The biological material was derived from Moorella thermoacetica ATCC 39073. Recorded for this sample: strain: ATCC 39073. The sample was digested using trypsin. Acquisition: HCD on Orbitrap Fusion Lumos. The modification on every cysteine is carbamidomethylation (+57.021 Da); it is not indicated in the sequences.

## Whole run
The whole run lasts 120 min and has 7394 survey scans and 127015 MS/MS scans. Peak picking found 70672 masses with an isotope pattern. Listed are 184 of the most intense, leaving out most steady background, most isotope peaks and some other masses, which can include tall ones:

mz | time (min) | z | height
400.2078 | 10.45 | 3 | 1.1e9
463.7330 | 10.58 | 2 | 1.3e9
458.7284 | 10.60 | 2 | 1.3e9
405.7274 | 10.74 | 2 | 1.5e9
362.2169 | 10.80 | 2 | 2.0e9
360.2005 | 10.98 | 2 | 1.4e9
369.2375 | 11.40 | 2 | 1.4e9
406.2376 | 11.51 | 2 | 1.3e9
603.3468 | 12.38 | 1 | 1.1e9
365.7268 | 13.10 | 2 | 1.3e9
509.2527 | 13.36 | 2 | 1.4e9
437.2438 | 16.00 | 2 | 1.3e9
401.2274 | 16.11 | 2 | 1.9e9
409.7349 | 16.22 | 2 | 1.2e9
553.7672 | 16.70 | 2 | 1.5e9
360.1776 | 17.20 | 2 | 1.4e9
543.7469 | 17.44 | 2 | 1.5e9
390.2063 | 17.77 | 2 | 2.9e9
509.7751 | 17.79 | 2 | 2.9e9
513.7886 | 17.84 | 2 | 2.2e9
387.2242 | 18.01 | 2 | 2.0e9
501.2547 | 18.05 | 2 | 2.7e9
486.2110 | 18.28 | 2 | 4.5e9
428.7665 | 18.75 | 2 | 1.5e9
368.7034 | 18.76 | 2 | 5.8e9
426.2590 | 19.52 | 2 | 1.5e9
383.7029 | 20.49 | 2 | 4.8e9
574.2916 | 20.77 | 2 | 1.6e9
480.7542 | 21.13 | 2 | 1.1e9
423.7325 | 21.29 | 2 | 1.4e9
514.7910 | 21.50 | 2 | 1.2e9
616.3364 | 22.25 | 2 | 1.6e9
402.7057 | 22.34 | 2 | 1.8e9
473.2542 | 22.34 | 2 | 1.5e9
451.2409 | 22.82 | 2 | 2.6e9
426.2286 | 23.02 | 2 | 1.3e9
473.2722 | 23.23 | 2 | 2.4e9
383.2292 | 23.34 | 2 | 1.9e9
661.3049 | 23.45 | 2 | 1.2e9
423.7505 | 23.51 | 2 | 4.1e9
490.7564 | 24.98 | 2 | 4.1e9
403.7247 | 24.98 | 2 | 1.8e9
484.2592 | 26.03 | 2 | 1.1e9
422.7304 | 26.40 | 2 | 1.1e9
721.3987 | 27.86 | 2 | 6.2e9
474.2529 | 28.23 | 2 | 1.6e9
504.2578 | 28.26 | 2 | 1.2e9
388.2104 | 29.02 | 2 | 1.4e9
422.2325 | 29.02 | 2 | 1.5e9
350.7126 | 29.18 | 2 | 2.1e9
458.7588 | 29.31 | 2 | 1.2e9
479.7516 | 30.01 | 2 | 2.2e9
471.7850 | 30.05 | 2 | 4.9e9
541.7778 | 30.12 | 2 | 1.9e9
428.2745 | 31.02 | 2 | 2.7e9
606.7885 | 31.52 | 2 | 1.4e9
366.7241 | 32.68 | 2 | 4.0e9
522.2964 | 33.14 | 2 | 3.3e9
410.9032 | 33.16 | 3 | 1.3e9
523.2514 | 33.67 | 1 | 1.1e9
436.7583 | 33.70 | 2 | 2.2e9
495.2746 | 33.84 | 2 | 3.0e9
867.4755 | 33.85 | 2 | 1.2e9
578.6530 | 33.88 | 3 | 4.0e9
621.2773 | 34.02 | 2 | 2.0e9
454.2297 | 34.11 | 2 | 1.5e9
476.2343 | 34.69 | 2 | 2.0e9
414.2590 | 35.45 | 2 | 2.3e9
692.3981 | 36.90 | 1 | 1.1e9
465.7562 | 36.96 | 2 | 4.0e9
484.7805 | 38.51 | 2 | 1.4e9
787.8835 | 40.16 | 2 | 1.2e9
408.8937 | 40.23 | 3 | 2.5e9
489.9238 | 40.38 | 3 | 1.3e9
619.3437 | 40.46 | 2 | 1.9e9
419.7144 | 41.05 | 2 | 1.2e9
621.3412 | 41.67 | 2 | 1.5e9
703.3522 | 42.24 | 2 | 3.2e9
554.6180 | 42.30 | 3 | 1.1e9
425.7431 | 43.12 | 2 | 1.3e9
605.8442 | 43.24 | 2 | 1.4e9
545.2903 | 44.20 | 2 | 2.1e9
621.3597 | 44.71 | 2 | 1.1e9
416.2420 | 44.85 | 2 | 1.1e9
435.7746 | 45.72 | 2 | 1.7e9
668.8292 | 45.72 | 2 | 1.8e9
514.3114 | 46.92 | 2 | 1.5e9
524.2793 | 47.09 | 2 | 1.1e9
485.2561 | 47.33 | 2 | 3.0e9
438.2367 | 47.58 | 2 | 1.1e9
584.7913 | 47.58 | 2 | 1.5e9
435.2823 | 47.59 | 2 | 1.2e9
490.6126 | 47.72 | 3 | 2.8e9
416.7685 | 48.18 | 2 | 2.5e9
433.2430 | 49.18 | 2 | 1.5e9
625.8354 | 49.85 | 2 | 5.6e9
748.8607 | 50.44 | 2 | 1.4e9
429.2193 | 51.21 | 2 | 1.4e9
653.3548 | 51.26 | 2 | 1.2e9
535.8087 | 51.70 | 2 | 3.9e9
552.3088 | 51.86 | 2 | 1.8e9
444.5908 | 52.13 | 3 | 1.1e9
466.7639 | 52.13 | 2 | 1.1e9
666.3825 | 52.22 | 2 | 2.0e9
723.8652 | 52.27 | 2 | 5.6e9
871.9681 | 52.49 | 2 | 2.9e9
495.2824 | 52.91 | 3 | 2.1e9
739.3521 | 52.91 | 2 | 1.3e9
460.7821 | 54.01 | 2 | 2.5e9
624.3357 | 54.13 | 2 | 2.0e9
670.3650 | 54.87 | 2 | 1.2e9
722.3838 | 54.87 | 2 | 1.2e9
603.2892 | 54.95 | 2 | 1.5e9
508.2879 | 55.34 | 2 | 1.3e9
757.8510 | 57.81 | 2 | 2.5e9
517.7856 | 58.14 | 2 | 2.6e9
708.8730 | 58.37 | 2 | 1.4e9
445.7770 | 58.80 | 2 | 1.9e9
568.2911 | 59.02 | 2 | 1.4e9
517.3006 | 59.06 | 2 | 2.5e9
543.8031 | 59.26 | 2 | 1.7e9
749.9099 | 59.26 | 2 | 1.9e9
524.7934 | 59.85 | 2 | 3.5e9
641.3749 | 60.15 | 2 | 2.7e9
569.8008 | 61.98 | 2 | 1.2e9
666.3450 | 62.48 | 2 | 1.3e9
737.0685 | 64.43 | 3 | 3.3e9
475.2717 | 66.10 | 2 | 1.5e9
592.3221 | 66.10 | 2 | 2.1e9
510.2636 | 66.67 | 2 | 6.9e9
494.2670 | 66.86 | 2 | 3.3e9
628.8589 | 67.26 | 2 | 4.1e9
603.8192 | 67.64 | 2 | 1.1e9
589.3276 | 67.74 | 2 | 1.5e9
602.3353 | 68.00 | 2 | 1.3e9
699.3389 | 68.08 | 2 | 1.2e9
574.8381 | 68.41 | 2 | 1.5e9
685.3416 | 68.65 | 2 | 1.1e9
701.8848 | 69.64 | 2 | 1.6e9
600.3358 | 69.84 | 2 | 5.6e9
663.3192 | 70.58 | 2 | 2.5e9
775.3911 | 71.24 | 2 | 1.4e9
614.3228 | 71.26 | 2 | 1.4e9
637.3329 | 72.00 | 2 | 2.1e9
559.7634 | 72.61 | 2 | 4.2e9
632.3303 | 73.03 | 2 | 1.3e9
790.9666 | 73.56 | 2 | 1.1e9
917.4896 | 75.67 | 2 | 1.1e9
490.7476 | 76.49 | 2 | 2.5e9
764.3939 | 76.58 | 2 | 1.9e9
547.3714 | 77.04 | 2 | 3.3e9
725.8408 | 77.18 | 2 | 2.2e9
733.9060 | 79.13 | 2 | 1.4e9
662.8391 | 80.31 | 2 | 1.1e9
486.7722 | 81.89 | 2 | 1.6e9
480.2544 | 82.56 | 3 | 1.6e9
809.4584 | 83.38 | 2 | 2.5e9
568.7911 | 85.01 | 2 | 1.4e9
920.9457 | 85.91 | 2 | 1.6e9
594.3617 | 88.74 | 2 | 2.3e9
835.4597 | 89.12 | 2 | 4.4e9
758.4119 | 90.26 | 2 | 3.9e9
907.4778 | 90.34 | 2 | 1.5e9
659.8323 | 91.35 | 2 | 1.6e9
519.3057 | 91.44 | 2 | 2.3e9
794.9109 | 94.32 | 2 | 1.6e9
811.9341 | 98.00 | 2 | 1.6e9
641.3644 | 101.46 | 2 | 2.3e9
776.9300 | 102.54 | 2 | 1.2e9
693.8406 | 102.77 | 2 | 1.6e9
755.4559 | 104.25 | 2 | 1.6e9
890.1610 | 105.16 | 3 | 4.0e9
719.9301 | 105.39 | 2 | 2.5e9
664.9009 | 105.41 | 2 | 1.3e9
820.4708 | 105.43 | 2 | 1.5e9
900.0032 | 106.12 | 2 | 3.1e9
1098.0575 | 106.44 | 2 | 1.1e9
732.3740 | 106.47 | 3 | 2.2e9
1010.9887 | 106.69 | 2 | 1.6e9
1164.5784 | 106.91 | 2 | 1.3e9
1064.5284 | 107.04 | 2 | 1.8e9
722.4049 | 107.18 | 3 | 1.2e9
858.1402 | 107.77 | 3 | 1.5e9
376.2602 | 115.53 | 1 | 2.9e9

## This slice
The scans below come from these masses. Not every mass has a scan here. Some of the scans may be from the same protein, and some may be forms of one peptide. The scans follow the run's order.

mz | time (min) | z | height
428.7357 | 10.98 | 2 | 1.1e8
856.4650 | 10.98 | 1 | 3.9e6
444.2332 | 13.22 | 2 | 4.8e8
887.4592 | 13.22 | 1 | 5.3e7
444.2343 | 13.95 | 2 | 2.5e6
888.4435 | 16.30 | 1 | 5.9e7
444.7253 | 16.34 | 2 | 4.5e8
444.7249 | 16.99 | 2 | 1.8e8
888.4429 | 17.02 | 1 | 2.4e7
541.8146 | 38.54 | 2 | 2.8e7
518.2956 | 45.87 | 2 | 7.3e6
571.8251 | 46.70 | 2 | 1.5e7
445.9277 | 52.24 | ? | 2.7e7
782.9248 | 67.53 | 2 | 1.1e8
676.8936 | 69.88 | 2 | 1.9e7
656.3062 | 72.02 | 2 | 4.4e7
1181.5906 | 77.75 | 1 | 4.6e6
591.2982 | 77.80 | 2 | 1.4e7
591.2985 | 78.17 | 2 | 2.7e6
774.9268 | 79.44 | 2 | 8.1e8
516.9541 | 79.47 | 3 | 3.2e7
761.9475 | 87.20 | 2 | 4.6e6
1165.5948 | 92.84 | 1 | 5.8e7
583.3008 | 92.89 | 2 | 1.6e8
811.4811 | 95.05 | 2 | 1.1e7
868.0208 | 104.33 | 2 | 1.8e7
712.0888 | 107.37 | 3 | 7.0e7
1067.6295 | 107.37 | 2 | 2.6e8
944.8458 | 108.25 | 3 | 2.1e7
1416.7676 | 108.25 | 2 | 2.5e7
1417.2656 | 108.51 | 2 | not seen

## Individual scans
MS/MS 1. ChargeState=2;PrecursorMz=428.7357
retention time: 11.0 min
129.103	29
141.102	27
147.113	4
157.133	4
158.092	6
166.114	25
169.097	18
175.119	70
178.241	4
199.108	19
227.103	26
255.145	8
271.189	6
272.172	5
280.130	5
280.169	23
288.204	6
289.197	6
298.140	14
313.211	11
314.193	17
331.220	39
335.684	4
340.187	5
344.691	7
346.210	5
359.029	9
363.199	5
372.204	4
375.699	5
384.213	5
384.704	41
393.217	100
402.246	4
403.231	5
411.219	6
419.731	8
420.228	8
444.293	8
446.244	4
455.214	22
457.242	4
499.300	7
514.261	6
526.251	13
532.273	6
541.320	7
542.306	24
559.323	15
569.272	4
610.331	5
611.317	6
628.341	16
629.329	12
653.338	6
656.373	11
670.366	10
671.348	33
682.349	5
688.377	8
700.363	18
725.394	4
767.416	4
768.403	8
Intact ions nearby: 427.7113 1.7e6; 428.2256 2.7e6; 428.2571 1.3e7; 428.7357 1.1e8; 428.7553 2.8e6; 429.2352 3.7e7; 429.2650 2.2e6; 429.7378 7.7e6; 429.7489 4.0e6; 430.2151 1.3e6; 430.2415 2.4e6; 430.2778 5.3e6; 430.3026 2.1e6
Fragment ions:
y1	175.119
y2	331.220
y3	446.244
y4 2+	280.169
y5	688.377
y5 2+	344.691
y6 2+	393.217
b2	169.097
b3	298.140
b5	526.251
b6	682.349
y1-NH3	158.092
y2-H2O	313.211
y2-NH3	314.193
y4-H2O	541.320
y4-NH3	542.306
y5-H2O	670.366
y5-NH3	671.348
y5-H2O 2+	335.684
y6-H2O	767.416
y6-NH3	768.403
y6-H2O 2+	384.213
y6-NH3 2+	384.704
b3-H2O	280.130
a2	141.102
parent-H2O 2+	419.731
internal-PE-CO	199.108
internal-PE	227.103
internal-PEL	340.187
internal-PELD	455.214
internal-ELDR	514.261
internal-PELDR	611.317
Top hit: APELDRR
ID confidence: 0.99

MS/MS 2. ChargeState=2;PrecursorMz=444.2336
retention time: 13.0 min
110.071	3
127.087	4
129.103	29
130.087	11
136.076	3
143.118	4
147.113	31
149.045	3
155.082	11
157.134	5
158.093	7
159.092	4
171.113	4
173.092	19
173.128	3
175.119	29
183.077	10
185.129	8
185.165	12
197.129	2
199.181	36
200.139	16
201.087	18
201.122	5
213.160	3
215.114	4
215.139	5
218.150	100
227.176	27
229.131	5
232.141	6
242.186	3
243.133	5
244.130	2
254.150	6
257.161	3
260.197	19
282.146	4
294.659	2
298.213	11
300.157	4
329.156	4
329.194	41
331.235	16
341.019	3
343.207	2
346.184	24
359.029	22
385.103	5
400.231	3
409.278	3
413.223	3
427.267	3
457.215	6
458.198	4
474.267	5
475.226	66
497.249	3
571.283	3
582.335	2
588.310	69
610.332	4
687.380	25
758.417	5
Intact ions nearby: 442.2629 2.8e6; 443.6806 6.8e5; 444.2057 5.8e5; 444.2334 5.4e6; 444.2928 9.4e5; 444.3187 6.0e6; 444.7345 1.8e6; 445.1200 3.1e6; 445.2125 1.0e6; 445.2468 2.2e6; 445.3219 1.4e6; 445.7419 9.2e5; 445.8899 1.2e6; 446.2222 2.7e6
Fragment ions:
y1	175.119
y2	232.141
y3	346.184
y4	475.226
y5	588.310
y5 2+	294.659
y6	687.380
y7	758.417
b2	201.087
b3	300.157
y1-NH3	158.093
y2-NH3	215.114
y3-NH3	329.156
y4-H2O	457.215
y4-NH3	458.198
y5-NH3	571.283
b2-H2O	183.077
b3-H2O	282.146
a2	173.092
Top hit: EAVIENGR
ID confidence: 0.99

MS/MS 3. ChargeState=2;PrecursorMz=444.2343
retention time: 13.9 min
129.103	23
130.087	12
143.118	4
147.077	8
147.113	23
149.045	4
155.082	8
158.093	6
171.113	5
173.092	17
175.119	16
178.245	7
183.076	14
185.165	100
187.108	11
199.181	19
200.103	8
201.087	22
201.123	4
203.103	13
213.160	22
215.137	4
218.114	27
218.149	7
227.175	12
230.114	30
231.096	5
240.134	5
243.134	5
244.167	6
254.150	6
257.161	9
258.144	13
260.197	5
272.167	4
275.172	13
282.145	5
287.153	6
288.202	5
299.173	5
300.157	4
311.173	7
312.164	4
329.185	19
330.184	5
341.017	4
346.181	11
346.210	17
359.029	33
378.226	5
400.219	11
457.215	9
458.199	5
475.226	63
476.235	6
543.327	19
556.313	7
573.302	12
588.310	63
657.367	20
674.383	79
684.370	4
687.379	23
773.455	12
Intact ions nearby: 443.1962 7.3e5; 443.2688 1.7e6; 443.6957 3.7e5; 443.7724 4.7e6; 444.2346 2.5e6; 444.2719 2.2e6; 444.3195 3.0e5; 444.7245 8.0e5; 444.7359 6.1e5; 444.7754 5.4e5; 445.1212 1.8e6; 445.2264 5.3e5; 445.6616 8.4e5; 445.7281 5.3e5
Same precursor as scan 2. The peaks in common include scan 2's b2, b3, y1, y3, y4, y5 and y6.
Fragment ions:
y1	175.119
y3	346.181
y4	475.226
y5	588.310
y6	687.379
b2	201.087
b3	300.157
y1-NH3	158.093
y4-H2O	457.215
y4-NH3	458.199
b2-H2O	183.076
b3-H2O	282.145
a2	173.092
Top hit: EAVIENGR
ID confidence: 0.99

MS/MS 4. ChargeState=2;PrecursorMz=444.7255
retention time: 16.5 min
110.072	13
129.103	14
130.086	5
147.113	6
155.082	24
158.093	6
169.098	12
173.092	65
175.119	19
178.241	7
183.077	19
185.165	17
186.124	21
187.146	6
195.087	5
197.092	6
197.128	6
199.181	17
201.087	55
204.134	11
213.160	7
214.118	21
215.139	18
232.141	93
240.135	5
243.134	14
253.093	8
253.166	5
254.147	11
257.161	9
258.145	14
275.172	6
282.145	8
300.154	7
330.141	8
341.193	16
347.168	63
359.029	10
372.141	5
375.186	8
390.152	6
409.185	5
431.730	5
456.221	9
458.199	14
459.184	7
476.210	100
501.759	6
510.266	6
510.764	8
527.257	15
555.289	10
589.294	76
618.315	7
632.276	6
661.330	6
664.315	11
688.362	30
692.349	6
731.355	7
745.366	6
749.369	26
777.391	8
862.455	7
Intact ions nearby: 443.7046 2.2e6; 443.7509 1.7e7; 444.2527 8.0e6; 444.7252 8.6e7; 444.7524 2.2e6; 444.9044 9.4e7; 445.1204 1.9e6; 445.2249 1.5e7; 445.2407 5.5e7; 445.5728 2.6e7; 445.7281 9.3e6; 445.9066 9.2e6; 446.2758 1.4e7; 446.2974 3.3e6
Against scan 3, this peptide measures about 0.98 Da heavier. Recurring here: that scan's b2, b3 and y1. Shifted by that mass: that scan's y3 to 347.168, y4 to 476.210, y5 to 589.294, y6 to 688.362.
Fragment ions:
y1	175.119
y2	232.141
y3	347.168
y4	476.210
y5	589.294
y6	688.362
b2	201.087
b3	300.154
y1-NH3	158.093
y3-NH3	330.141
y4-H2O	458.199
y4-NH3	459.184
b2-H2O	183.077
b3-H2O	282.145
a2	173.092
internal-VI-CO	185.165
internal-VI	213.160
internal-IE-CO	215.139
internal-IE	243.134
Top hit: EAVIEN[Deamidated]GR
ID confidence: 0.99

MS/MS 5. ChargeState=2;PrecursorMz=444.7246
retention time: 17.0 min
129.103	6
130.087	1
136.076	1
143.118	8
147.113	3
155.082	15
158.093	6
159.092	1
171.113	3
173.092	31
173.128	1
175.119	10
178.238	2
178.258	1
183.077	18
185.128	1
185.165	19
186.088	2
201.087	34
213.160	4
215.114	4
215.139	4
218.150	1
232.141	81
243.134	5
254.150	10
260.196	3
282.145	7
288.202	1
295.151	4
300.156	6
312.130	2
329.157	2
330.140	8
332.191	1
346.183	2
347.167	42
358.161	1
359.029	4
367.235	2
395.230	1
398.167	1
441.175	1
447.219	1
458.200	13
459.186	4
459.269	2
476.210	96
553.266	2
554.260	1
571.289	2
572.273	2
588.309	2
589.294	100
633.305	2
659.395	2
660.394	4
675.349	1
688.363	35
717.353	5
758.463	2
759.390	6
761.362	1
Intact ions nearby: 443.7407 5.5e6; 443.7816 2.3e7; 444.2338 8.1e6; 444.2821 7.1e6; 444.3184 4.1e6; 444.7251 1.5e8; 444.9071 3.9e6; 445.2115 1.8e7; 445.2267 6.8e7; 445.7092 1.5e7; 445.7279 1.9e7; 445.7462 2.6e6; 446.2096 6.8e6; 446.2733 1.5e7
The same precursor as scan 4 and at about the same time. Shared peaks include scan 4's b2, b3, y1, y2, y3, y4, y5 and y6.
Fragment ions:
y1	175.119
y2	232.141
y3	347.167
y4	476.210
y5	589.294
y5 2+	295.151
y6	688.363
b2	201.087
b3	300.156
y1-NH3	158.093
y2-NH3	215.114
y3-H2O	329.157
y3-NH3	330.140
y4-H2O	458.200
y4-NH3	459.186
y5-H2O	571.289
y5-NH3	572.273
b2-H2O	183.077
b3-H2O	282.145
b4-H2O	395.230
a2	173.092
internal-AV-CO	143.118
internal-AV	171.113
internal-VI-CO	185.165
internal-VI	213.160
internal-IE-CO	215.139
internal-IE	243.134
internal-IEN[Deamidated]	358.161
Top hit: EAVIEN[Deamidated]GR
ID confidence: 0.99

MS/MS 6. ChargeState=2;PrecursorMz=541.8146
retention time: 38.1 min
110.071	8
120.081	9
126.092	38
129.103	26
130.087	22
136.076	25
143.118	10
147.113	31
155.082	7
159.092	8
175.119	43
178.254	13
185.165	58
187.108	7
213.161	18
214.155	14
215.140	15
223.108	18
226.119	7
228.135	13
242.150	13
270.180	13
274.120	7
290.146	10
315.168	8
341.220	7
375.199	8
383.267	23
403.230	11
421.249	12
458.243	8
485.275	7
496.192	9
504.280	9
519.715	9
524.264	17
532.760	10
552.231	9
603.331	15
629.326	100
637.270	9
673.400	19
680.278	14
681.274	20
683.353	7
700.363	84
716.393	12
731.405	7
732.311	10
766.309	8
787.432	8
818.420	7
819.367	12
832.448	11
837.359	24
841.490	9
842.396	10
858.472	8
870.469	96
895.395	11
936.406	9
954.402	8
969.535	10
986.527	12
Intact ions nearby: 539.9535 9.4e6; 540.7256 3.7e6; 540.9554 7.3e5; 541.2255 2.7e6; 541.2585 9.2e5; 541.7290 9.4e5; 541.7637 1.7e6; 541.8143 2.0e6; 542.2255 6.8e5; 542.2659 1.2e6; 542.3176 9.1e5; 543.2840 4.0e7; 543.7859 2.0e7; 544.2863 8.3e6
Fragment ions:
y1	175.119
y2	290.146
y3	403.230
y5	629.326
y5 2+	315.168
y6	700.363
y7	870.469
y8	969.535
y8 2+	485.275
b2	213.161
b3	383.267
a2	185.165
internal-K[Acetyl]A-CO	214.155
internal-K[Acetyl]A	242.150
internal-VK[Acetyl]	270.180
internal-VK[Acetyl]A	341.220
Imm-K(ac)-NH3	126.092
Imm-K(ac)	143.118
Top hit: IVK[Acetyl]APELDR
ID confidence: 0.90

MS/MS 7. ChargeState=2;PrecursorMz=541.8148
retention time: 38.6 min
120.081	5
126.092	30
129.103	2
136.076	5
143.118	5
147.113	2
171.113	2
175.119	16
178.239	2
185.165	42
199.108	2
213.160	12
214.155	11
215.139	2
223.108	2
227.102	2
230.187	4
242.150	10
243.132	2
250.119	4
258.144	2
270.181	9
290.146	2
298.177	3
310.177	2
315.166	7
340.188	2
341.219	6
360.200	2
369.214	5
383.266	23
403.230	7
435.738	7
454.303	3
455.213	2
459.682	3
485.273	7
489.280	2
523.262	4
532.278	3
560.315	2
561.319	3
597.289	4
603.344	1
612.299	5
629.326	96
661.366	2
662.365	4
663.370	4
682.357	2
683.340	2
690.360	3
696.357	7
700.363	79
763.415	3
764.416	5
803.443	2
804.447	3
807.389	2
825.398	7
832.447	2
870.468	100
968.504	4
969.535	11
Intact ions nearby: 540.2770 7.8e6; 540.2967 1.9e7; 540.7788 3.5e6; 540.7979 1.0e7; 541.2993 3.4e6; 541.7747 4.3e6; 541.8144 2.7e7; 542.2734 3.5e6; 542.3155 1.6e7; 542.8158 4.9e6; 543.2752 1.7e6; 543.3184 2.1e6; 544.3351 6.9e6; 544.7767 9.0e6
The same precursor as scan 6 and at about the same time. The peaks in common include that scan's y2, y3, y5, y5 2+, y6, y7, y8 and y8 2+.
Fragment ions:
y1	175.119
y2	290.146
y3	403.230
y4	532.278
y5	629.326
y5 2+	315.166
y6	700.363
y7	870.468
y7 2+	435.738
y8	969.535
y8 2+	485.273
b2	213.160
b3	383.266
b4	454.303
y5-NH3	612.299
y6-H2O	682.357
y6-NH3	683.340
b6-NH3	663.370
a2	185.165
internal-PE-CO	199.108
internal-K[Acetyl]A-CO	214.155
internal-EL-CO	215.139
internal-PE	227.102
internal-K[Acetyl]A	242.150
internal-EL	243.132
internal-VK[Acetyl]	270.181
internal-PEL	340.188
internal-VK[Acetyl]A	341.219
internal-PELD	455.213
Imm-K(ac)-NH3	126.092
Imm-K(ac)	143.118
Top hit: IVK[Acetyl]APELDR
ID confidence: 0.90

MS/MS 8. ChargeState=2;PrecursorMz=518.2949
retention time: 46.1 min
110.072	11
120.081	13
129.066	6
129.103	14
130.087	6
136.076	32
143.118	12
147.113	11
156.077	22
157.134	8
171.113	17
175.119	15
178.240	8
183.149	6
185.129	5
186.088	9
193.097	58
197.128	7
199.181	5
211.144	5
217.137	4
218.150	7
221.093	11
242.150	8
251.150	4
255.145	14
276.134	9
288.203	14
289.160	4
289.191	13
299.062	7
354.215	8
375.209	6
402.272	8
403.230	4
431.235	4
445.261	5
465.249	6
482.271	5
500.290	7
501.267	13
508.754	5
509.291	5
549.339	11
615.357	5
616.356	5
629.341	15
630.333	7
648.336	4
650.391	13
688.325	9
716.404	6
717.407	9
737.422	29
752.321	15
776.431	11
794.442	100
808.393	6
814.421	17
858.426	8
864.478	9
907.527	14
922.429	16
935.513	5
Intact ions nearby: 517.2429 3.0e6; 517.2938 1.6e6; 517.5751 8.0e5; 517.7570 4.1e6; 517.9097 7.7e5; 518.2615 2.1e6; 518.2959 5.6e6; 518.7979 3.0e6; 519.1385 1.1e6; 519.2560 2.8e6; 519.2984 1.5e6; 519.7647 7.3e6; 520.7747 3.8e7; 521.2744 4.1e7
Fragment ions:
y1	147.113
y2	218.150
y3	289.191
y4	402.272
y5	549.339
y6	650.391
y7	737.422
y8	794.442
y9	907.527
b2	129.066
b3	242.150
y1-H2O	129.103
y1-NH3	130.087
y8-H2O	776.431
y9-H2O 2+	445.261
parent-H2O 2+	509.291
Imm-F	120.081
Top hit: GALGSTFIAAK
ID confidence: 0.99

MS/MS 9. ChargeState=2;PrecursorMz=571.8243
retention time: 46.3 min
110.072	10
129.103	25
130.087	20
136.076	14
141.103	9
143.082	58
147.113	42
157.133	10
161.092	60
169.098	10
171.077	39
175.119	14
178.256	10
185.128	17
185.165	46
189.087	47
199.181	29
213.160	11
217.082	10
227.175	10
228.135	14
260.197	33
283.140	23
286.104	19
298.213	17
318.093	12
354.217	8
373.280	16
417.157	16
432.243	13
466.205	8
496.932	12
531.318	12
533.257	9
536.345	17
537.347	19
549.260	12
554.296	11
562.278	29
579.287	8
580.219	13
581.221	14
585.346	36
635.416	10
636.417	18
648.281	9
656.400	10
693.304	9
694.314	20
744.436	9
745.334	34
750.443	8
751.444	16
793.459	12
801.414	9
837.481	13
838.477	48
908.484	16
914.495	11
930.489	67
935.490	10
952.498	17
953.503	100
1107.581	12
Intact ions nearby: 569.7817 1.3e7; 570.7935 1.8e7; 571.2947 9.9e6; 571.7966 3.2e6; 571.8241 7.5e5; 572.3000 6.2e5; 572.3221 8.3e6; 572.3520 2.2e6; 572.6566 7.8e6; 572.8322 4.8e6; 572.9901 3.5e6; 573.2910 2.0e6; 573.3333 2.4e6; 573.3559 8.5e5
Fragment ions:
y1	147.113
y4	432.243
y5	531.318
y7	744.436
y9	930.489
b2	213.160
y1-H2O	129.103
y1-NH3	130.087
a2	185.165
Top hit: VIGENVVGIDK
ID confidence: 0.98

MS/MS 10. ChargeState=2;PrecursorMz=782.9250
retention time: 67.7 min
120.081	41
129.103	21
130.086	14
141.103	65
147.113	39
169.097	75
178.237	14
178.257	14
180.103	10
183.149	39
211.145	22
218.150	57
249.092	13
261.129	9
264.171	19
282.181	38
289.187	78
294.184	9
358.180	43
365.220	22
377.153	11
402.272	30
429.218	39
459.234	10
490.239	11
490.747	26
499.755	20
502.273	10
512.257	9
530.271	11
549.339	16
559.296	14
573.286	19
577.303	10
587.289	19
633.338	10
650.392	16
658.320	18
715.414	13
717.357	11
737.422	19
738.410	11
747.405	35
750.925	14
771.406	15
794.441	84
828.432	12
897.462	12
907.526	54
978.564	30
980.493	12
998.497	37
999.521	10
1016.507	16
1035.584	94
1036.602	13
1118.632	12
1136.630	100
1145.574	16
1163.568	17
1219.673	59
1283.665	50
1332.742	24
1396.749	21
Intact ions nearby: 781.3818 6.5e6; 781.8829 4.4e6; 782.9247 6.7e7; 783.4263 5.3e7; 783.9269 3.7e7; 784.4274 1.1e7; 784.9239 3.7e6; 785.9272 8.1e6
Compared with scan 8, the neutral mass is about 529.26 Da heavier. Recurring here: scan 8's y2, y3, y4, y5, y6, y7, y8 and y9. Moved by the same mass: that scan's b2 to 658.320 (b7 here), b3 to 771.406 (b8 here).
Fragment ions:
y1	147.113
y2	218.150
y3	289.187
y4	402.272
y5	549.339
y6	650.392
y7	737.422
y8	794.441
y9	907.526
y10	978.564
y11	1035.584
y12	1136.630
y13	1283.665
y14	1396.749
y15 2+	747.405
b2	169.097
b3	282.181
b4	429.218
b5	530.271
b6	587.289
b7	658.320
b8	771.406
b9	828.432
b11	1016.507
b12	1163.568
y1-H2O	129.103
y1-NH3	130.086
y12-H2O	1118.632
y13-CH4SO	1219.673
y13-H2O 2+	633.338
y15-H2O 2+	738.410
b3-H2O	264.171
b4-CH4SO	365.220
b5-H2O	512.257
b11-H2O	998.497
b12-H2O	1145.574
a2	141.103
a5	502.273
a6	559.296
parent-CH4SO 2+	750.925
internal-PI-CO	183.149
internal-PI	211.145
internal-M[Oxidation]T	249.092
internal-IM[Oxidation]	261.129
internal-PIM[Oxidation]	358.180
Imm-F	120.081
Top hit: APIM[Oxidation]TGALGSTFIAAK
ID confidence: 0.99

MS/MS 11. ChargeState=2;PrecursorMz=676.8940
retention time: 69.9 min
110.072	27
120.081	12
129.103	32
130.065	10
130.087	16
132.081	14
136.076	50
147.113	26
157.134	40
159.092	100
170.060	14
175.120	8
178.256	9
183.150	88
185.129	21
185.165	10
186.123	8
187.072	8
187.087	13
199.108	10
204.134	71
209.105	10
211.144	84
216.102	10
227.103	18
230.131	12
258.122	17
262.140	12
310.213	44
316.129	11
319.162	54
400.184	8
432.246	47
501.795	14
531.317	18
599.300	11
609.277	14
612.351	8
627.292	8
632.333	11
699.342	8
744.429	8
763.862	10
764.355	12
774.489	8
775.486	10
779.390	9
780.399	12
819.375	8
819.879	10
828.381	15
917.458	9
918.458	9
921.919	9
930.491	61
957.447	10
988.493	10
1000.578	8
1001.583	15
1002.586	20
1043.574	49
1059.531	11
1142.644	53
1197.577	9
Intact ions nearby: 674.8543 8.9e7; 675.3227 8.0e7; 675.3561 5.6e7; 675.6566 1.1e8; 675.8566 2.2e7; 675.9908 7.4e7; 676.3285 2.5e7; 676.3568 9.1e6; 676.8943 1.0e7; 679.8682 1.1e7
Compared with scan 9, the neutral mass is about 210.14 Da heavier. Shared peaks include scan 9's y1, y4, y5, y7 and y9.
Fragment ions:
y1	147.113
y2	262.140
y4	432.246
y5	531.317
y7	744.429
y9	930.491
y10	1043.574
y11	1142.644
b2	211.144
b3	310.213
y1-H2O	129.103
y1-NH3	130.087
a2	183.150
internal-GENV	400.184
Top hit: PIVIGENVVGIDK
ID confidence: 0.99

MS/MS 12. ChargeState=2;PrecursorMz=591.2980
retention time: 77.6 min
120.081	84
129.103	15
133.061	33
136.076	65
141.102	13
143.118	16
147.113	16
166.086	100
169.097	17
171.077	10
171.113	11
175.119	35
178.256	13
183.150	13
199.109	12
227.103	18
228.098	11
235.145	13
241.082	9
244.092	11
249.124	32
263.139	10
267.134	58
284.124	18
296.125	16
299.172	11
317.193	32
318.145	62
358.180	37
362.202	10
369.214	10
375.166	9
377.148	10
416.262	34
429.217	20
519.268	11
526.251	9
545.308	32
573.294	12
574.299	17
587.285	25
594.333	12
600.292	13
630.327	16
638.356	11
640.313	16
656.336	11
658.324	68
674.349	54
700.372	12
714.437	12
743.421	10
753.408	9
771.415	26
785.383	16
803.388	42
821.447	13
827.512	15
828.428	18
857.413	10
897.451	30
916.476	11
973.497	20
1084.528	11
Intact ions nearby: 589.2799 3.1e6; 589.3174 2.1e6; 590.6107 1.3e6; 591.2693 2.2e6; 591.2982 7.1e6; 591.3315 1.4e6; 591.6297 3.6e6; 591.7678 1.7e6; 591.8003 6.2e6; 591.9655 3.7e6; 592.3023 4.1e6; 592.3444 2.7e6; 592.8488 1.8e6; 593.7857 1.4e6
Relative to scan 10, this peptide measures about 383.25 Da lighter. Shared peaks include that scan's b2, b4, b6, b7, b8 and b9. Moved by the same mass: that scan's y5 to 166.086 (y1 here), y6 to 267.134 (y2 here).
Fragment ions:
y1	166.086
y2	267.134
b2	169.097
b4	429.217
b6	587.285
b7	658.324
b8	771.415
b9	828.428
y2-H2O	249.124
b7-H2O	640.313
b10-H2O	897.451
a2	141.102
a7	630.327
internal-GALG	299.172
internal-PIM[Oxidation]	358.180
internal-M[Oxidation]TGA	377.148
Imm-F	120.081
Top hit: APIM[Oxidation]TGALGSTF
ID confidence: 0.99

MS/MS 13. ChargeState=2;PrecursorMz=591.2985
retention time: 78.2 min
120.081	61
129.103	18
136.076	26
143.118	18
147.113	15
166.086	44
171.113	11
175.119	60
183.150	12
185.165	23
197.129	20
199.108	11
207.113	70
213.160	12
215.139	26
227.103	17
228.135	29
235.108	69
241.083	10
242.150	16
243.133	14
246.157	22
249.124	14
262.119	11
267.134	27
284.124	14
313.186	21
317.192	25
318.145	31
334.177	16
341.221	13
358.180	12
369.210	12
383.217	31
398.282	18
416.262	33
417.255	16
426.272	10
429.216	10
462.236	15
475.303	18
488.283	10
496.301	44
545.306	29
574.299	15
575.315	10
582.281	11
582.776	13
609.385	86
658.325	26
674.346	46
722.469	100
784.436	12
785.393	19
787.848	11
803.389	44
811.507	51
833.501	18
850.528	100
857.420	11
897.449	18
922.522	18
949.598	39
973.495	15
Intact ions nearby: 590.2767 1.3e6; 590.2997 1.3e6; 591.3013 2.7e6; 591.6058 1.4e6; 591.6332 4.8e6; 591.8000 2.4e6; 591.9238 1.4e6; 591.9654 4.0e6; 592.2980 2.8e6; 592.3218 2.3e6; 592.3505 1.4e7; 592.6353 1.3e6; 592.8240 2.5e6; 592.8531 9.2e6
Same precursor as scan 12. Shared peaks include scan 12's b4, b7, y1 and y2.
Fragment ions:
y1	166.086
y2	267.134
b4	429.216
b7	658.325
y2-H2O	249.124
b10-H2O	897.449
parent-H2O 2+	582.281
parent-NH3 2+	582.776
Imm-F	120.081
Top hit: APIM[Oxidation]TGALGSTF
ID confidence: 0.80

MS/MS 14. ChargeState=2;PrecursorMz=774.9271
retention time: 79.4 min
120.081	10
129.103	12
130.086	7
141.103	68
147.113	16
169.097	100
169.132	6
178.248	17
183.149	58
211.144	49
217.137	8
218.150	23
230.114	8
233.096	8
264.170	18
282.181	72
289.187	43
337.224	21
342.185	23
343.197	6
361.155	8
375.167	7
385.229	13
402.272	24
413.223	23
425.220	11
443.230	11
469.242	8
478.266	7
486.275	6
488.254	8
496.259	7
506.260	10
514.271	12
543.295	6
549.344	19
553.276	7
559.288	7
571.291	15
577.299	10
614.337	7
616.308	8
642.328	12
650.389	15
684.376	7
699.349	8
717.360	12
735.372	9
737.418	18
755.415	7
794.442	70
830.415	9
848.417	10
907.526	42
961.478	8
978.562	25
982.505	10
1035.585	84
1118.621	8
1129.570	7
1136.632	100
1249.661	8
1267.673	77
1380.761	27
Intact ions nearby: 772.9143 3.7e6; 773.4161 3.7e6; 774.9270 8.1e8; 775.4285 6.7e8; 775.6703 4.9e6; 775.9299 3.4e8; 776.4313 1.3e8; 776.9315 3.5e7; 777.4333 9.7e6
Compared with scan 10, the neutral mass is about 16.00 Da lighter. Recurring here: scan 10's y5, y6, y7, y8, y9, y10, y11 and y12. Moved by the same mass: scan 10's b4 to 413.223, b5 to 514.271, b6 to 571.291, b7 to 642.328, b8 to 755.415.
Fragment ions:
y1	147.113
y2	218.150
y3	289.187
y4	402.272
y5	549.344
y6	650.389
y7	737.418
y8	794.442
y9	907.526
y10	978.562
y11	1035.585
y12	1136.632
y13	1267.673
y14	1380.761
b2	169.097
b3	282.181
b4	413.223
b5	514.271
b6	571.291
b7	642.328
b8	755.415
y1-H2O	129.103
y1-NH3	130.086
y12-H2O	1118.621
y13-H2O	1249.661
b3-H2O	264.170
b5-H2O	496.259
b6-H2O	553.276
b11-H2O	982.505
b12-H2O	1129.570
a2	141.103
a4	385.229
a5	486.275
a6	543.295
a7	614.337
internal-PI-CO	183.149
internal-PI	211.144
internal-TGA	230.114
internal-MT	233.096
internal-PIM	342.185
internal-TGAL	343.197
internal-MTGA	361.155
internal-PIMT	443.230
Imm-F	120.081
Top hit: APIMTGALGSTFIAAK
ID confidence: 0.99

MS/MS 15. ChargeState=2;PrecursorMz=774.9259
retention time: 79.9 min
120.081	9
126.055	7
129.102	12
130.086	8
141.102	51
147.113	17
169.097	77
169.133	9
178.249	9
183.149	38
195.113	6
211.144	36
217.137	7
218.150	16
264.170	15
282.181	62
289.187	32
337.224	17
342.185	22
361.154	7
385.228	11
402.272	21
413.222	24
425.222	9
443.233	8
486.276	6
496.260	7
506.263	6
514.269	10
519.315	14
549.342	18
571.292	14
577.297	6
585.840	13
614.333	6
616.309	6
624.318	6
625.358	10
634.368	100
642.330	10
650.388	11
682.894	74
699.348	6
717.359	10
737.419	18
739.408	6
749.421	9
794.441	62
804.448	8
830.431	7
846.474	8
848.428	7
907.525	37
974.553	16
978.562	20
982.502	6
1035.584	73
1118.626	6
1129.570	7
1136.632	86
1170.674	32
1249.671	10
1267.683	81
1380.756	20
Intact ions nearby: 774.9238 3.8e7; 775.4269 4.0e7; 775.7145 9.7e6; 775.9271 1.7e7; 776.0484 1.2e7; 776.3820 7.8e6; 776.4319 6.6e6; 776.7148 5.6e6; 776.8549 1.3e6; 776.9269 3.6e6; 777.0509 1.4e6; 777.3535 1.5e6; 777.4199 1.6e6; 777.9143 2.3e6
Same precursor as scan 14. Recurring here: that scan's y7, y8, y9, y10, y11, y12, y13 and y14.
Fragment ions:
y1	147.113
y2	218.150
y3	289.187
y4	402.272
y5	549.342
y6	650.388
y7	737.419
y8	794.441
y9	907.525
y10	978.562
y11	1035.584
y12	1136.632
y13	1267.683
y14	1380.756
y15 2+	739.408
b2	169.097
b3	282.181
b4	413.222
b5	514.269
b6	571.292
b7	642.330
y1-H2O	129.102
y1-NH3	130.086
y12-H2O	1118.626
y13-H2O	1249.671
b3-H2O	264.170
b5-H2O	496.260
b7-H2O	624.318
b11-H2O	982.502
b12-H2O	1129.570
a2	141.102
a4	385.228
a5	486.276
a7	614.333
internal-PI-CO	183.149
internal-PI	211.144
internal-PIM	342.185
internal-MTGA	361.154
internal-PIMT	443.233
Imm-F	120.081
Top hit: APIMTGALGSTFIAAK
ID confidence: 0.99
Probably co-isolated: LAPPPVGLAVDLGTTK/2 at m/z 774.96, with y5 519.315, y8 804.448, y10 974.553, y12 1170.674

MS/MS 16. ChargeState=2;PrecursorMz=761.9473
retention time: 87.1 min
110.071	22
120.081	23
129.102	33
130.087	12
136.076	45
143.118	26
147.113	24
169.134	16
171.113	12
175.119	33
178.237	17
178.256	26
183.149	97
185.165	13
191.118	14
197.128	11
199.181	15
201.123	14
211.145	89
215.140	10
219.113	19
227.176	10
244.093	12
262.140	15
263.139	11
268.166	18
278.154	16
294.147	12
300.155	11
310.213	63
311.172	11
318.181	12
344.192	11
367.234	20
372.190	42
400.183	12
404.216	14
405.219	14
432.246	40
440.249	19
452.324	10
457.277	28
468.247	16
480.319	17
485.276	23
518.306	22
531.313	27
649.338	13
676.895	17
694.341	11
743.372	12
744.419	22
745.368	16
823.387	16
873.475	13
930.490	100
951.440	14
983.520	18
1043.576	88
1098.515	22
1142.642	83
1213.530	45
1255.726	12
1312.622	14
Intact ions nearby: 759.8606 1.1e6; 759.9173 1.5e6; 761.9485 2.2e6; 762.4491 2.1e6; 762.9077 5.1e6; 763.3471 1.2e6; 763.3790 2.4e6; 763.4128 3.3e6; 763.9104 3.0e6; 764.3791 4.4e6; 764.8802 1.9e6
Compared with scan 11, this peptide measures about 170.11 Da heavier. Shared peaks include scan 11's y1, y2, y4, y5, y7, y9, y10 and y11. Shifted by that mass: scan 11's b3 to 480.319 (b5 here).
Fragment ions:
y1	147.113
y2	262.140
y4	432.246
y5	531.313
y7	744.419
y8	873.475
y9	930.490
y10	1043.576
y11	1142.642
y12	1255.726
y13 2+	676.895
b2	171.113
b3	268.166
b5	480.319
y1-H2O	129.102
y1-NH3	130.087
a2	143.118
a5	452.324
internal-IGE	300.155
internal-PIV	310.213
internal-GENV	400.183
Top hit: GIPIVIGENVVGIDK
ID confidence: 0.99

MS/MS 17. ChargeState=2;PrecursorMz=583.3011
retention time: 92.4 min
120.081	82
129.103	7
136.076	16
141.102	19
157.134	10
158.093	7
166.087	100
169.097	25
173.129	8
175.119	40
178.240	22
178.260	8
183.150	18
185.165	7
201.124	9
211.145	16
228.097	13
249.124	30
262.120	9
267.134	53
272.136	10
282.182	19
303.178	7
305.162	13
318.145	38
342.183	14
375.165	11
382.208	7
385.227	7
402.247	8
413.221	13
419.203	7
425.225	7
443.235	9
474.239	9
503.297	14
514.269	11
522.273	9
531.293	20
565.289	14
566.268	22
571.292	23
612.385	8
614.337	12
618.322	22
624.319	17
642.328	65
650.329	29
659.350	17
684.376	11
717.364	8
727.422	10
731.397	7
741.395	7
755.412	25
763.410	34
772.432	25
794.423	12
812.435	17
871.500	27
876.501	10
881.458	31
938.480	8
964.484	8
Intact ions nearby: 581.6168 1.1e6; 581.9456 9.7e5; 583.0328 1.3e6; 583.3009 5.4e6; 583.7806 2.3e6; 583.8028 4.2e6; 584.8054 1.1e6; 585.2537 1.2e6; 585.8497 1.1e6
Against scan 12, this peptide measures about 15.99 Da lighter. Shared peaks include that scan's b2, y1 and y2. Moved by the same mass: that scan's b4 to 413.221, b6 to 571.292, b7 to 642.328, b8 to 755.412, b9 to 812.435.
Fragment ions:
y1	166.087
y2	267.134
b2	169.097
b3	282.182
b4	413.221
b5	514.269
b6	571.292
b7	642.328
b8	755.412
b9	812.435
y2-H2O	249.124
b7-H2O	624.319
b9-H2O	794.423
b10-H2O	881.458
a2	141.102
a4	385.227
a7	614.337
a8	727.422
internal-PI-CO	183.150
internal-PI	211.145
internal-PIM	342.183
internal-PIMT	443.235
Imm-F	120.081
Top hit: APIMTGALGSTF
ID confidence: 0.99

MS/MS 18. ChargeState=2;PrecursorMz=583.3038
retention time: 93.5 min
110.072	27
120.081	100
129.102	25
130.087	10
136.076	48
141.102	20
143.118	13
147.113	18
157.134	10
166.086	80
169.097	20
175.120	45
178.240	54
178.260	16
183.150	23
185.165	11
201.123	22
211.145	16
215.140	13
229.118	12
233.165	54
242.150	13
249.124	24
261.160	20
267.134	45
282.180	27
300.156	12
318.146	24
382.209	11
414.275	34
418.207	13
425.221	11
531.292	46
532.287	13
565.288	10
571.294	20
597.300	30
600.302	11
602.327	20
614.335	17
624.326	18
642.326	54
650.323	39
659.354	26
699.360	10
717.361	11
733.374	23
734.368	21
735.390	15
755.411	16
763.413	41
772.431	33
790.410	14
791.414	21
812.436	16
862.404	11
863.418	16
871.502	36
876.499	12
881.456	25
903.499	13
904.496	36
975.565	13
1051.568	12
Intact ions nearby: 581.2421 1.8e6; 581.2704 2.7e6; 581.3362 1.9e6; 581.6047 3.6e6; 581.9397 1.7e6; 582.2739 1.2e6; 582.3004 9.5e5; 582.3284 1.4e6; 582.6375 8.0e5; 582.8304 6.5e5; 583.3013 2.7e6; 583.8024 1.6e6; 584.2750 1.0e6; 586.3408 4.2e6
Same precursor as scan 17. The peaks in common include scan 17's b2, b3, b6, b7, b8, b9, y1 and y2.
Fragment ions:
y1	166.086
y2	267.134
b2	169.097
b3	282.180
b6	571.294
b7	642.326
b8	755.411
b9	812.436
y2-H2O	249.124
b7-H2O	624.326
b10-H2O	881.456
a2	141.102
a7	614.335
internal-GAL	242.150
Imm-F	120.081
Top hit: APIMTGALGSTF
ID confidence: 0.90

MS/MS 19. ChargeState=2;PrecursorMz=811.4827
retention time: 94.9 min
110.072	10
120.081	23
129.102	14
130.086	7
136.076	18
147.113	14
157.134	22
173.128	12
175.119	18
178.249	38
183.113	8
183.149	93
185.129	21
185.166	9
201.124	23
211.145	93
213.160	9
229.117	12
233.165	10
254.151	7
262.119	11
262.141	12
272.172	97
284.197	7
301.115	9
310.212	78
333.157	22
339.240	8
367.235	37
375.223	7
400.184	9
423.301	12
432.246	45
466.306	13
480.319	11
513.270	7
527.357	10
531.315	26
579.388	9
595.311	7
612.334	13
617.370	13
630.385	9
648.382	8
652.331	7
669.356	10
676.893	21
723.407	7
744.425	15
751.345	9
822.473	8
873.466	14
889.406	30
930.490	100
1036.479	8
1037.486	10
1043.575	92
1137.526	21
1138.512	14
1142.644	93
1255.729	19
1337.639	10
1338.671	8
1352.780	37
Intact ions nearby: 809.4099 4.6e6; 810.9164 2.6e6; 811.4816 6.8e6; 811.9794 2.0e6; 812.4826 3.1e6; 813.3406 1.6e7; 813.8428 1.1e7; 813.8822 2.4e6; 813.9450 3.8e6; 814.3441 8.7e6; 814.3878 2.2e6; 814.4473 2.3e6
Against scan 16, the neutral mass is about 99.07 Da heavier. The peaks in common include that scan's y5, y7, y8, y9, y10, y11, y12 and y13 2+. Shifted by that mass: scan 16's b3 to 367.235 (b4 here), b5 to 579.388 (b6 here).
Fragment ions:
y1	147.113
y2	262.141
y3	375.223
y4	432.246
y5	531.315
y6	630.385
y7	744.425
y8	873.466
y9	930.490
y10	1043.575
y11	1142.644
y12	1255.729
y13	1352.780
y13 2+	676.893
b4	367.235
b5	480.319
b6	579.388
y1-NH3	130.086
a2	129.102
a4	339.240
internal-GEN	301.115
internal-PIV	310.212
internal-GENV	400.184
Top hit: VGIPIVIGENVVGIDK
ID confidence: 0.99

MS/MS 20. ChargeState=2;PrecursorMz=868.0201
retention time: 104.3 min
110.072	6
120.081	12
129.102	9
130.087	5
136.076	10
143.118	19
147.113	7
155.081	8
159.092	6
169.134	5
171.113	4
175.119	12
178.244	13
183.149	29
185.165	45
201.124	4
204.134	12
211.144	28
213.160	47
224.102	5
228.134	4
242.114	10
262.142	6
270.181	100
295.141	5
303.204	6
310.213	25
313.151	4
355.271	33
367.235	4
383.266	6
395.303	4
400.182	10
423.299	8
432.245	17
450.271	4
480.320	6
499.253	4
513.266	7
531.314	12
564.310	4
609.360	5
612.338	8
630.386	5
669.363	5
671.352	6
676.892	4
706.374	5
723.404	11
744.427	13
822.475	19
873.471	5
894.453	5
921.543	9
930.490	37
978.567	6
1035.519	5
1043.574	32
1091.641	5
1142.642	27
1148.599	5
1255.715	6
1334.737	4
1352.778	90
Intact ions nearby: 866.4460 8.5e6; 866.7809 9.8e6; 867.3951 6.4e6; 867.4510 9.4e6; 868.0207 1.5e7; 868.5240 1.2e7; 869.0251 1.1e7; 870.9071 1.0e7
Compared with scan 19, this peptide measures about 113.07 Da heavier. Shared peaks include that scan's y6, y7, y8, y9, y10, y11, y13 and y13 2+. Moved by the same mass: that scan's b4 to 480.320 (b5 here).
Fragment ions:
y1	147.113
y2	262.142
y4	432.245
y5	531.314
y6	630.386
y7	744.427
y8	873.471
y9	930.490
y10	1043.574
y11	1142.642
y13	1352.778
y13 2+	676.892
b2	213.160
b3	270.181
b4	383.266
b5	480.320
y1-H2O	129.102
y1-NH3	130.087
a2	185.165
a4	355.271
internal-GI-CO	143.118
internal-GI	171.113
internal-IP-CO	183.149
internal-IP	211.144
internal-PIV	310.213
internal-VGIP	367.235
internal-GENV	400.182
internal-IPIV	423.299
internal-PIVIGE	609.360
Top hit: LVGIPIVIGENVVGIDK
ID confidence: 0.99

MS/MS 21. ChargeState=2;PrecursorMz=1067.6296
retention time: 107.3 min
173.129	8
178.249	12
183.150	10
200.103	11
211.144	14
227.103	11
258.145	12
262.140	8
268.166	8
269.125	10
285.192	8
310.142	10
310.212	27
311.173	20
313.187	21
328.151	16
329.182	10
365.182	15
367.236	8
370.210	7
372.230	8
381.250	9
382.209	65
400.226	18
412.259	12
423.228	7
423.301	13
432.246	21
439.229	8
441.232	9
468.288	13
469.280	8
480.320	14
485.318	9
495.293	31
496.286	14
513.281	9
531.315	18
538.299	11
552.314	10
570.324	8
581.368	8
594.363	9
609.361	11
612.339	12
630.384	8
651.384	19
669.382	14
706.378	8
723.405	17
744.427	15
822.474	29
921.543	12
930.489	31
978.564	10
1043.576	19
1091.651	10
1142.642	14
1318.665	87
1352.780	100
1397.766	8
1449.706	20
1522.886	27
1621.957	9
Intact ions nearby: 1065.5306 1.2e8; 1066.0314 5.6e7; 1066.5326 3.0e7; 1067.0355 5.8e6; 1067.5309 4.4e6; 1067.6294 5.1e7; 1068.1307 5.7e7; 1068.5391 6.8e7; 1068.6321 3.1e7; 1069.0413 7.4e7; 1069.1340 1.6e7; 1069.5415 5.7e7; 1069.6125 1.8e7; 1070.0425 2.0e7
Against scan 20, this peptide measures about 399.22 Da heavier. Shared peaks include scan 20's y4, y5, y6, y7, y9, y10, y11 and y13.
Fragment ions:
y2	262.140
y4	432.246
y5	531.315
y6	630.384
y7	744.427
y9	930.489
y10	1043.576
y11	1142.642
y13	1352.780
y15	1522.886
y16	1621.957
b3	258.145
b4	329.182
b4-H2O	311.173
b5-H2O	382.209
b6-H2O	495.293
b7-H2O	594.363
b8-H2O	651.384
a2	173.129
internal-IP-CO	183.150
internal-GAA	200.103
internal-IP	211.144
internal-GIP	268.166
internal-PIV	310.212
internal-NVV	313.187
internal-VGIP	367.236
internal-NVVG	370.210
internal-GIPI	381.250
internal-PIVIG	480.320
internal-PIVIGE	609.361
Top hit: SIGAALVGIPIVIGENVVGIDK
ID confidence: 0.99

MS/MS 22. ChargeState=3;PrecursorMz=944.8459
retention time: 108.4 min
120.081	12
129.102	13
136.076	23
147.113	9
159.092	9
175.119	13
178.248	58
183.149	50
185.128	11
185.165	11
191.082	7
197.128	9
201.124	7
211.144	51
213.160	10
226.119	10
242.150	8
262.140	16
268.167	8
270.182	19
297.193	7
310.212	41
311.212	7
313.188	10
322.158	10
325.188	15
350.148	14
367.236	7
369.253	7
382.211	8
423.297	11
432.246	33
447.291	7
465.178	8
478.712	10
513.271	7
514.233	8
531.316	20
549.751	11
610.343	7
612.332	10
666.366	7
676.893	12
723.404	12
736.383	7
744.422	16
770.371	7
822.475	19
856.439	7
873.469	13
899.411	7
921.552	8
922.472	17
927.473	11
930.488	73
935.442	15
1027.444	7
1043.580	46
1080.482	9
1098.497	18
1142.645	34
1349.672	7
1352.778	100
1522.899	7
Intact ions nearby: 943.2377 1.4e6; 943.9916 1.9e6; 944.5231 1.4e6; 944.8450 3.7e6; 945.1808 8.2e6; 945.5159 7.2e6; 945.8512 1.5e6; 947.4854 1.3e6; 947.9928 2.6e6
Relative to scan 21, this peptide measures about 698.27 Da heavier. Shared peaks include that scan's y4, y5, y7, y9, y10, y11, y13 and y15. Shifted by that mass: scan 21's b4 to 1027.444 (b9 here).
Fragment ions:
y1	147.113
y2	262.140
y4	432.246
y5	531.316
y7	744.422
y8	873.469
y9	930.488
y10	1043.580
y11	1142.645
y13	1352.778
y13 2+	676.893
y15	1522.899
b2	350.148
b3	465.178
b9	1027.444
b10	1098.497
y1-H2O	129.102
y8-NH3	856.439
b10-H2O	1080.482
b13-H2O	1349.672
a2	322.158
internal-IP-CO	183.149
internal-AL	185.128
internal-LV-CO	185.165
internal-SI	201.124
internal-IP	211.144
internal-LV	213.160
internal-IGA	242.150
internal-GIP	268.167
internal-LVG	270.182
internal-PIV	310.212
internal-NVV	313.188
internal-VGIP	367.236
internal-VVGI	369.253
internal-IPIV	423.297
Imm-F	120.081
Imm-Y	136.076
Imm-W	159.092
Top hit: YWDSFSIGAALVGIPIVIGENVVGIDK
ID confidence: 0.99

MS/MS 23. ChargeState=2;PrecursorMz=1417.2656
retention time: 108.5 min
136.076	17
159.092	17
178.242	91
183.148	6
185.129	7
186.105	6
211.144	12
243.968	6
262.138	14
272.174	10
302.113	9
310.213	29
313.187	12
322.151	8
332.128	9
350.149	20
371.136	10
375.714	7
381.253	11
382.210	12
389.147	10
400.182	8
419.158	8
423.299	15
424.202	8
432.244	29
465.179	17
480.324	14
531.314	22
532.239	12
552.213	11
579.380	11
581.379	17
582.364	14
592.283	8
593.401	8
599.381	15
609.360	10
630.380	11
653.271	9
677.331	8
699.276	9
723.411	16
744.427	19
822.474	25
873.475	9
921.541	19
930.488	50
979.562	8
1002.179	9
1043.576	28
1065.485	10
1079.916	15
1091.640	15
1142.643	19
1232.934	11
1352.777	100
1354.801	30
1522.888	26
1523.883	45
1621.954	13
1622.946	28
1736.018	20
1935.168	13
Fragment ions:
y2	262.138
y4	432.244
y5	531.314
y6	630.380
y7	744.427
y8	873.475
y9	930.488
y10	1043.576
y11	1142.643
y13	1352.777
y15	1522.888
y16	1621.954
b2	350.149
b3	465.179
b4	552.213
b5	699.276
a2	322.151
internal-PIV	310.213
internal-NVV	313.187
internal-WDS-H2O	371.136
internal-GIPI	381.253
internal-WDS	389.147
internal-GENV	400.182
internal-IPIV	423.299
internal-PIVIGE	609.360
Imm-Y	136.076
Imm-W	159.092
y15 13C	1523.883
y16 13C	1622.946
Top hit: YWDSFSIGAALVGIPIVIGENVVGIDK selected as M+1
ID confidence: 0.99

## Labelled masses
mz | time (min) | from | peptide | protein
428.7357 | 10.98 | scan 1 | APELDRR | Glutamate synthase (NADPH) GltB2 subunit (Q2RJ96)
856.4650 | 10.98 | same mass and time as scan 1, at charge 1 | APELDRR | Glutamate synthase (NADPH) GltB2 subunit (Q2RJ96)
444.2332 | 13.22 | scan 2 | EAVIENGR | Glutamate synthase (NADPH) GltB2 subunit (Q2RJ96)
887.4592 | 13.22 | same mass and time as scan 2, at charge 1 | EAVIENGR | Glutamate synthase (NADPH) GltB2 subunit (Q2RJ96)
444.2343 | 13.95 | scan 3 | EAVIENGR | Glutamate synthase (NADPH) GltB2 subunit (Q2RJ96)
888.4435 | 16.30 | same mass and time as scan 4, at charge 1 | EAVIEN[Deamidated]GR | Glutamate synthase (NADPH) GltB2 subunit (Q2RJ96)
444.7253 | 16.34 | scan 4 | EAVIEN[Deamidated]GR | Glutamate synthase (NADPH) GltB2 subunit (Q2RJ96)
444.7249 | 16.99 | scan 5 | EAVIEN[Deamidated]GR | Glutamate synthase (NADPH) GltB2 subunit (Q2RJ96)
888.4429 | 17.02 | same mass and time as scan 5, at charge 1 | EAVIEN[Deamidated]GR | Glutamate synthase (NADPH) GltB2 subunit (Q2RJ96)
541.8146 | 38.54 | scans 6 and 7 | IVK[Acetyl]APELDR | Glutamate synthase (NADPH) GltB2 subunit (Q2RJ96)
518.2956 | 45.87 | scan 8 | GALGSTFIAAK | Glutamate synthase (NADPH) GltB2 subunit (Q2RJ96)
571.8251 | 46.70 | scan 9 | VIGENVVGIDK | Glutamate synthase (NADPH) GltB2 subunit (Q2RJ96)
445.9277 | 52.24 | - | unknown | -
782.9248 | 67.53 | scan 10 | APIM[Oxidation]TGALGSTFIAAK | Glutamate synthase (NADPH) GltB2 subunit (Q2RJ96)
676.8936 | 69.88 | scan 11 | PIVIGENVVGIDK | Glutamate synthase (NADPH) GltB2 subunit (Q2RJ96)
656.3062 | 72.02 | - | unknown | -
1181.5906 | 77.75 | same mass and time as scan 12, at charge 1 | APIM[Oxidation]TGALGSTF | Glutamate synthase (NADPH) GltB2 subunit (Q2RJ96)
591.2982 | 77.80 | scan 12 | APIM[Oxidation]TGALGSTF | Glutamate synthase (NADPH) GltB2 subunit (Q2RJ96)
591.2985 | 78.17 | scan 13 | APIM[Oxidation]TGALGSTF (uncertain) | Glutamate synthase (NADPH) GltB2 subunit (Q2RJ96), if the peptide is right
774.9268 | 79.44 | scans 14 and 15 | APIMTGALGSTFIAAK | Glutamate synthase (NADPH) GltB2 subunit (Q2RJ96)
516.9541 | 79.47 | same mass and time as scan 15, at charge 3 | APIMTGALGSTFIAAK | Glutamate synthase (NADPH) GltB2 subunit (Q2RJ96)
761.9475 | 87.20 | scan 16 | GIPIVIGENVVGIDK | Glutamate synthase (NADPH) GltB2 subunit (Q2RJ96)
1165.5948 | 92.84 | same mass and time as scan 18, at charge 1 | APIMTGALGSTF | Glutamate synthase (NADPH) GltB2 subunit (Q2RJ96)
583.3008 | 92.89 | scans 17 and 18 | APIMTGALGSTF | Glutamate synthase (NADPH) GltB2 subunit (Q2RJ96)
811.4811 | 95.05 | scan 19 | VGIPIVIGENVVGIDK | Glutamate synthase (NADPH) GltB2 subunit (Q2RJ96)
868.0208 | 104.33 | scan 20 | LVGIPIVIGENVVGIDK | Glutamate synthase (NADPH) GltB2 subunit (Q2RJ96)
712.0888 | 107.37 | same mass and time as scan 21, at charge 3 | SIGAALVGIPIVIGENVVGIDK | Glutamate synthase (NADPH) GltB2 subunit (Q2RJ96)
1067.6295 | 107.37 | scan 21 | SIGAALVGIPIVIGENVVGIDK | Glutamate synthase (NADPH) GltB2 subunit (Q2RJ96)
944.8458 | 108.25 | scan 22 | YWDSFSIGAALVGIPIVIGENVVGIDK | Glutamate synthase (NADPH) GltB2 subunit (Q2RJ96)
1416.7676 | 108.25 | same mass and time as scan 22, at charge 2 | YWDSFSIGAALVGIPIVIGENVVGIDK | Glutamate synthase (NADPH) GltB2 subunit (Q2RJ96)
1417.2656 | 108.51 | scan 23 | YWDSFSIGAALVGIPIVIGENVVGIDK selected as M+1 | Glutamate synthase (NADPH) GltB2 subunit (Q2RJ96)

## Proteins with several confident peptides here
- Scans 1, 2, 3, 4, 5, 6, 7, 8, 9, 10, 11, 12, 14, 15, 16, 17, 18, 19, 20, 21, 22 and 23: 13 peptides of Glutamate synthase (NADPH) GltB2 subunit (Moth_1179, Q2RJ96). These scans cover residues 118-178 of its 546 residues. Scan 13 may belong here too.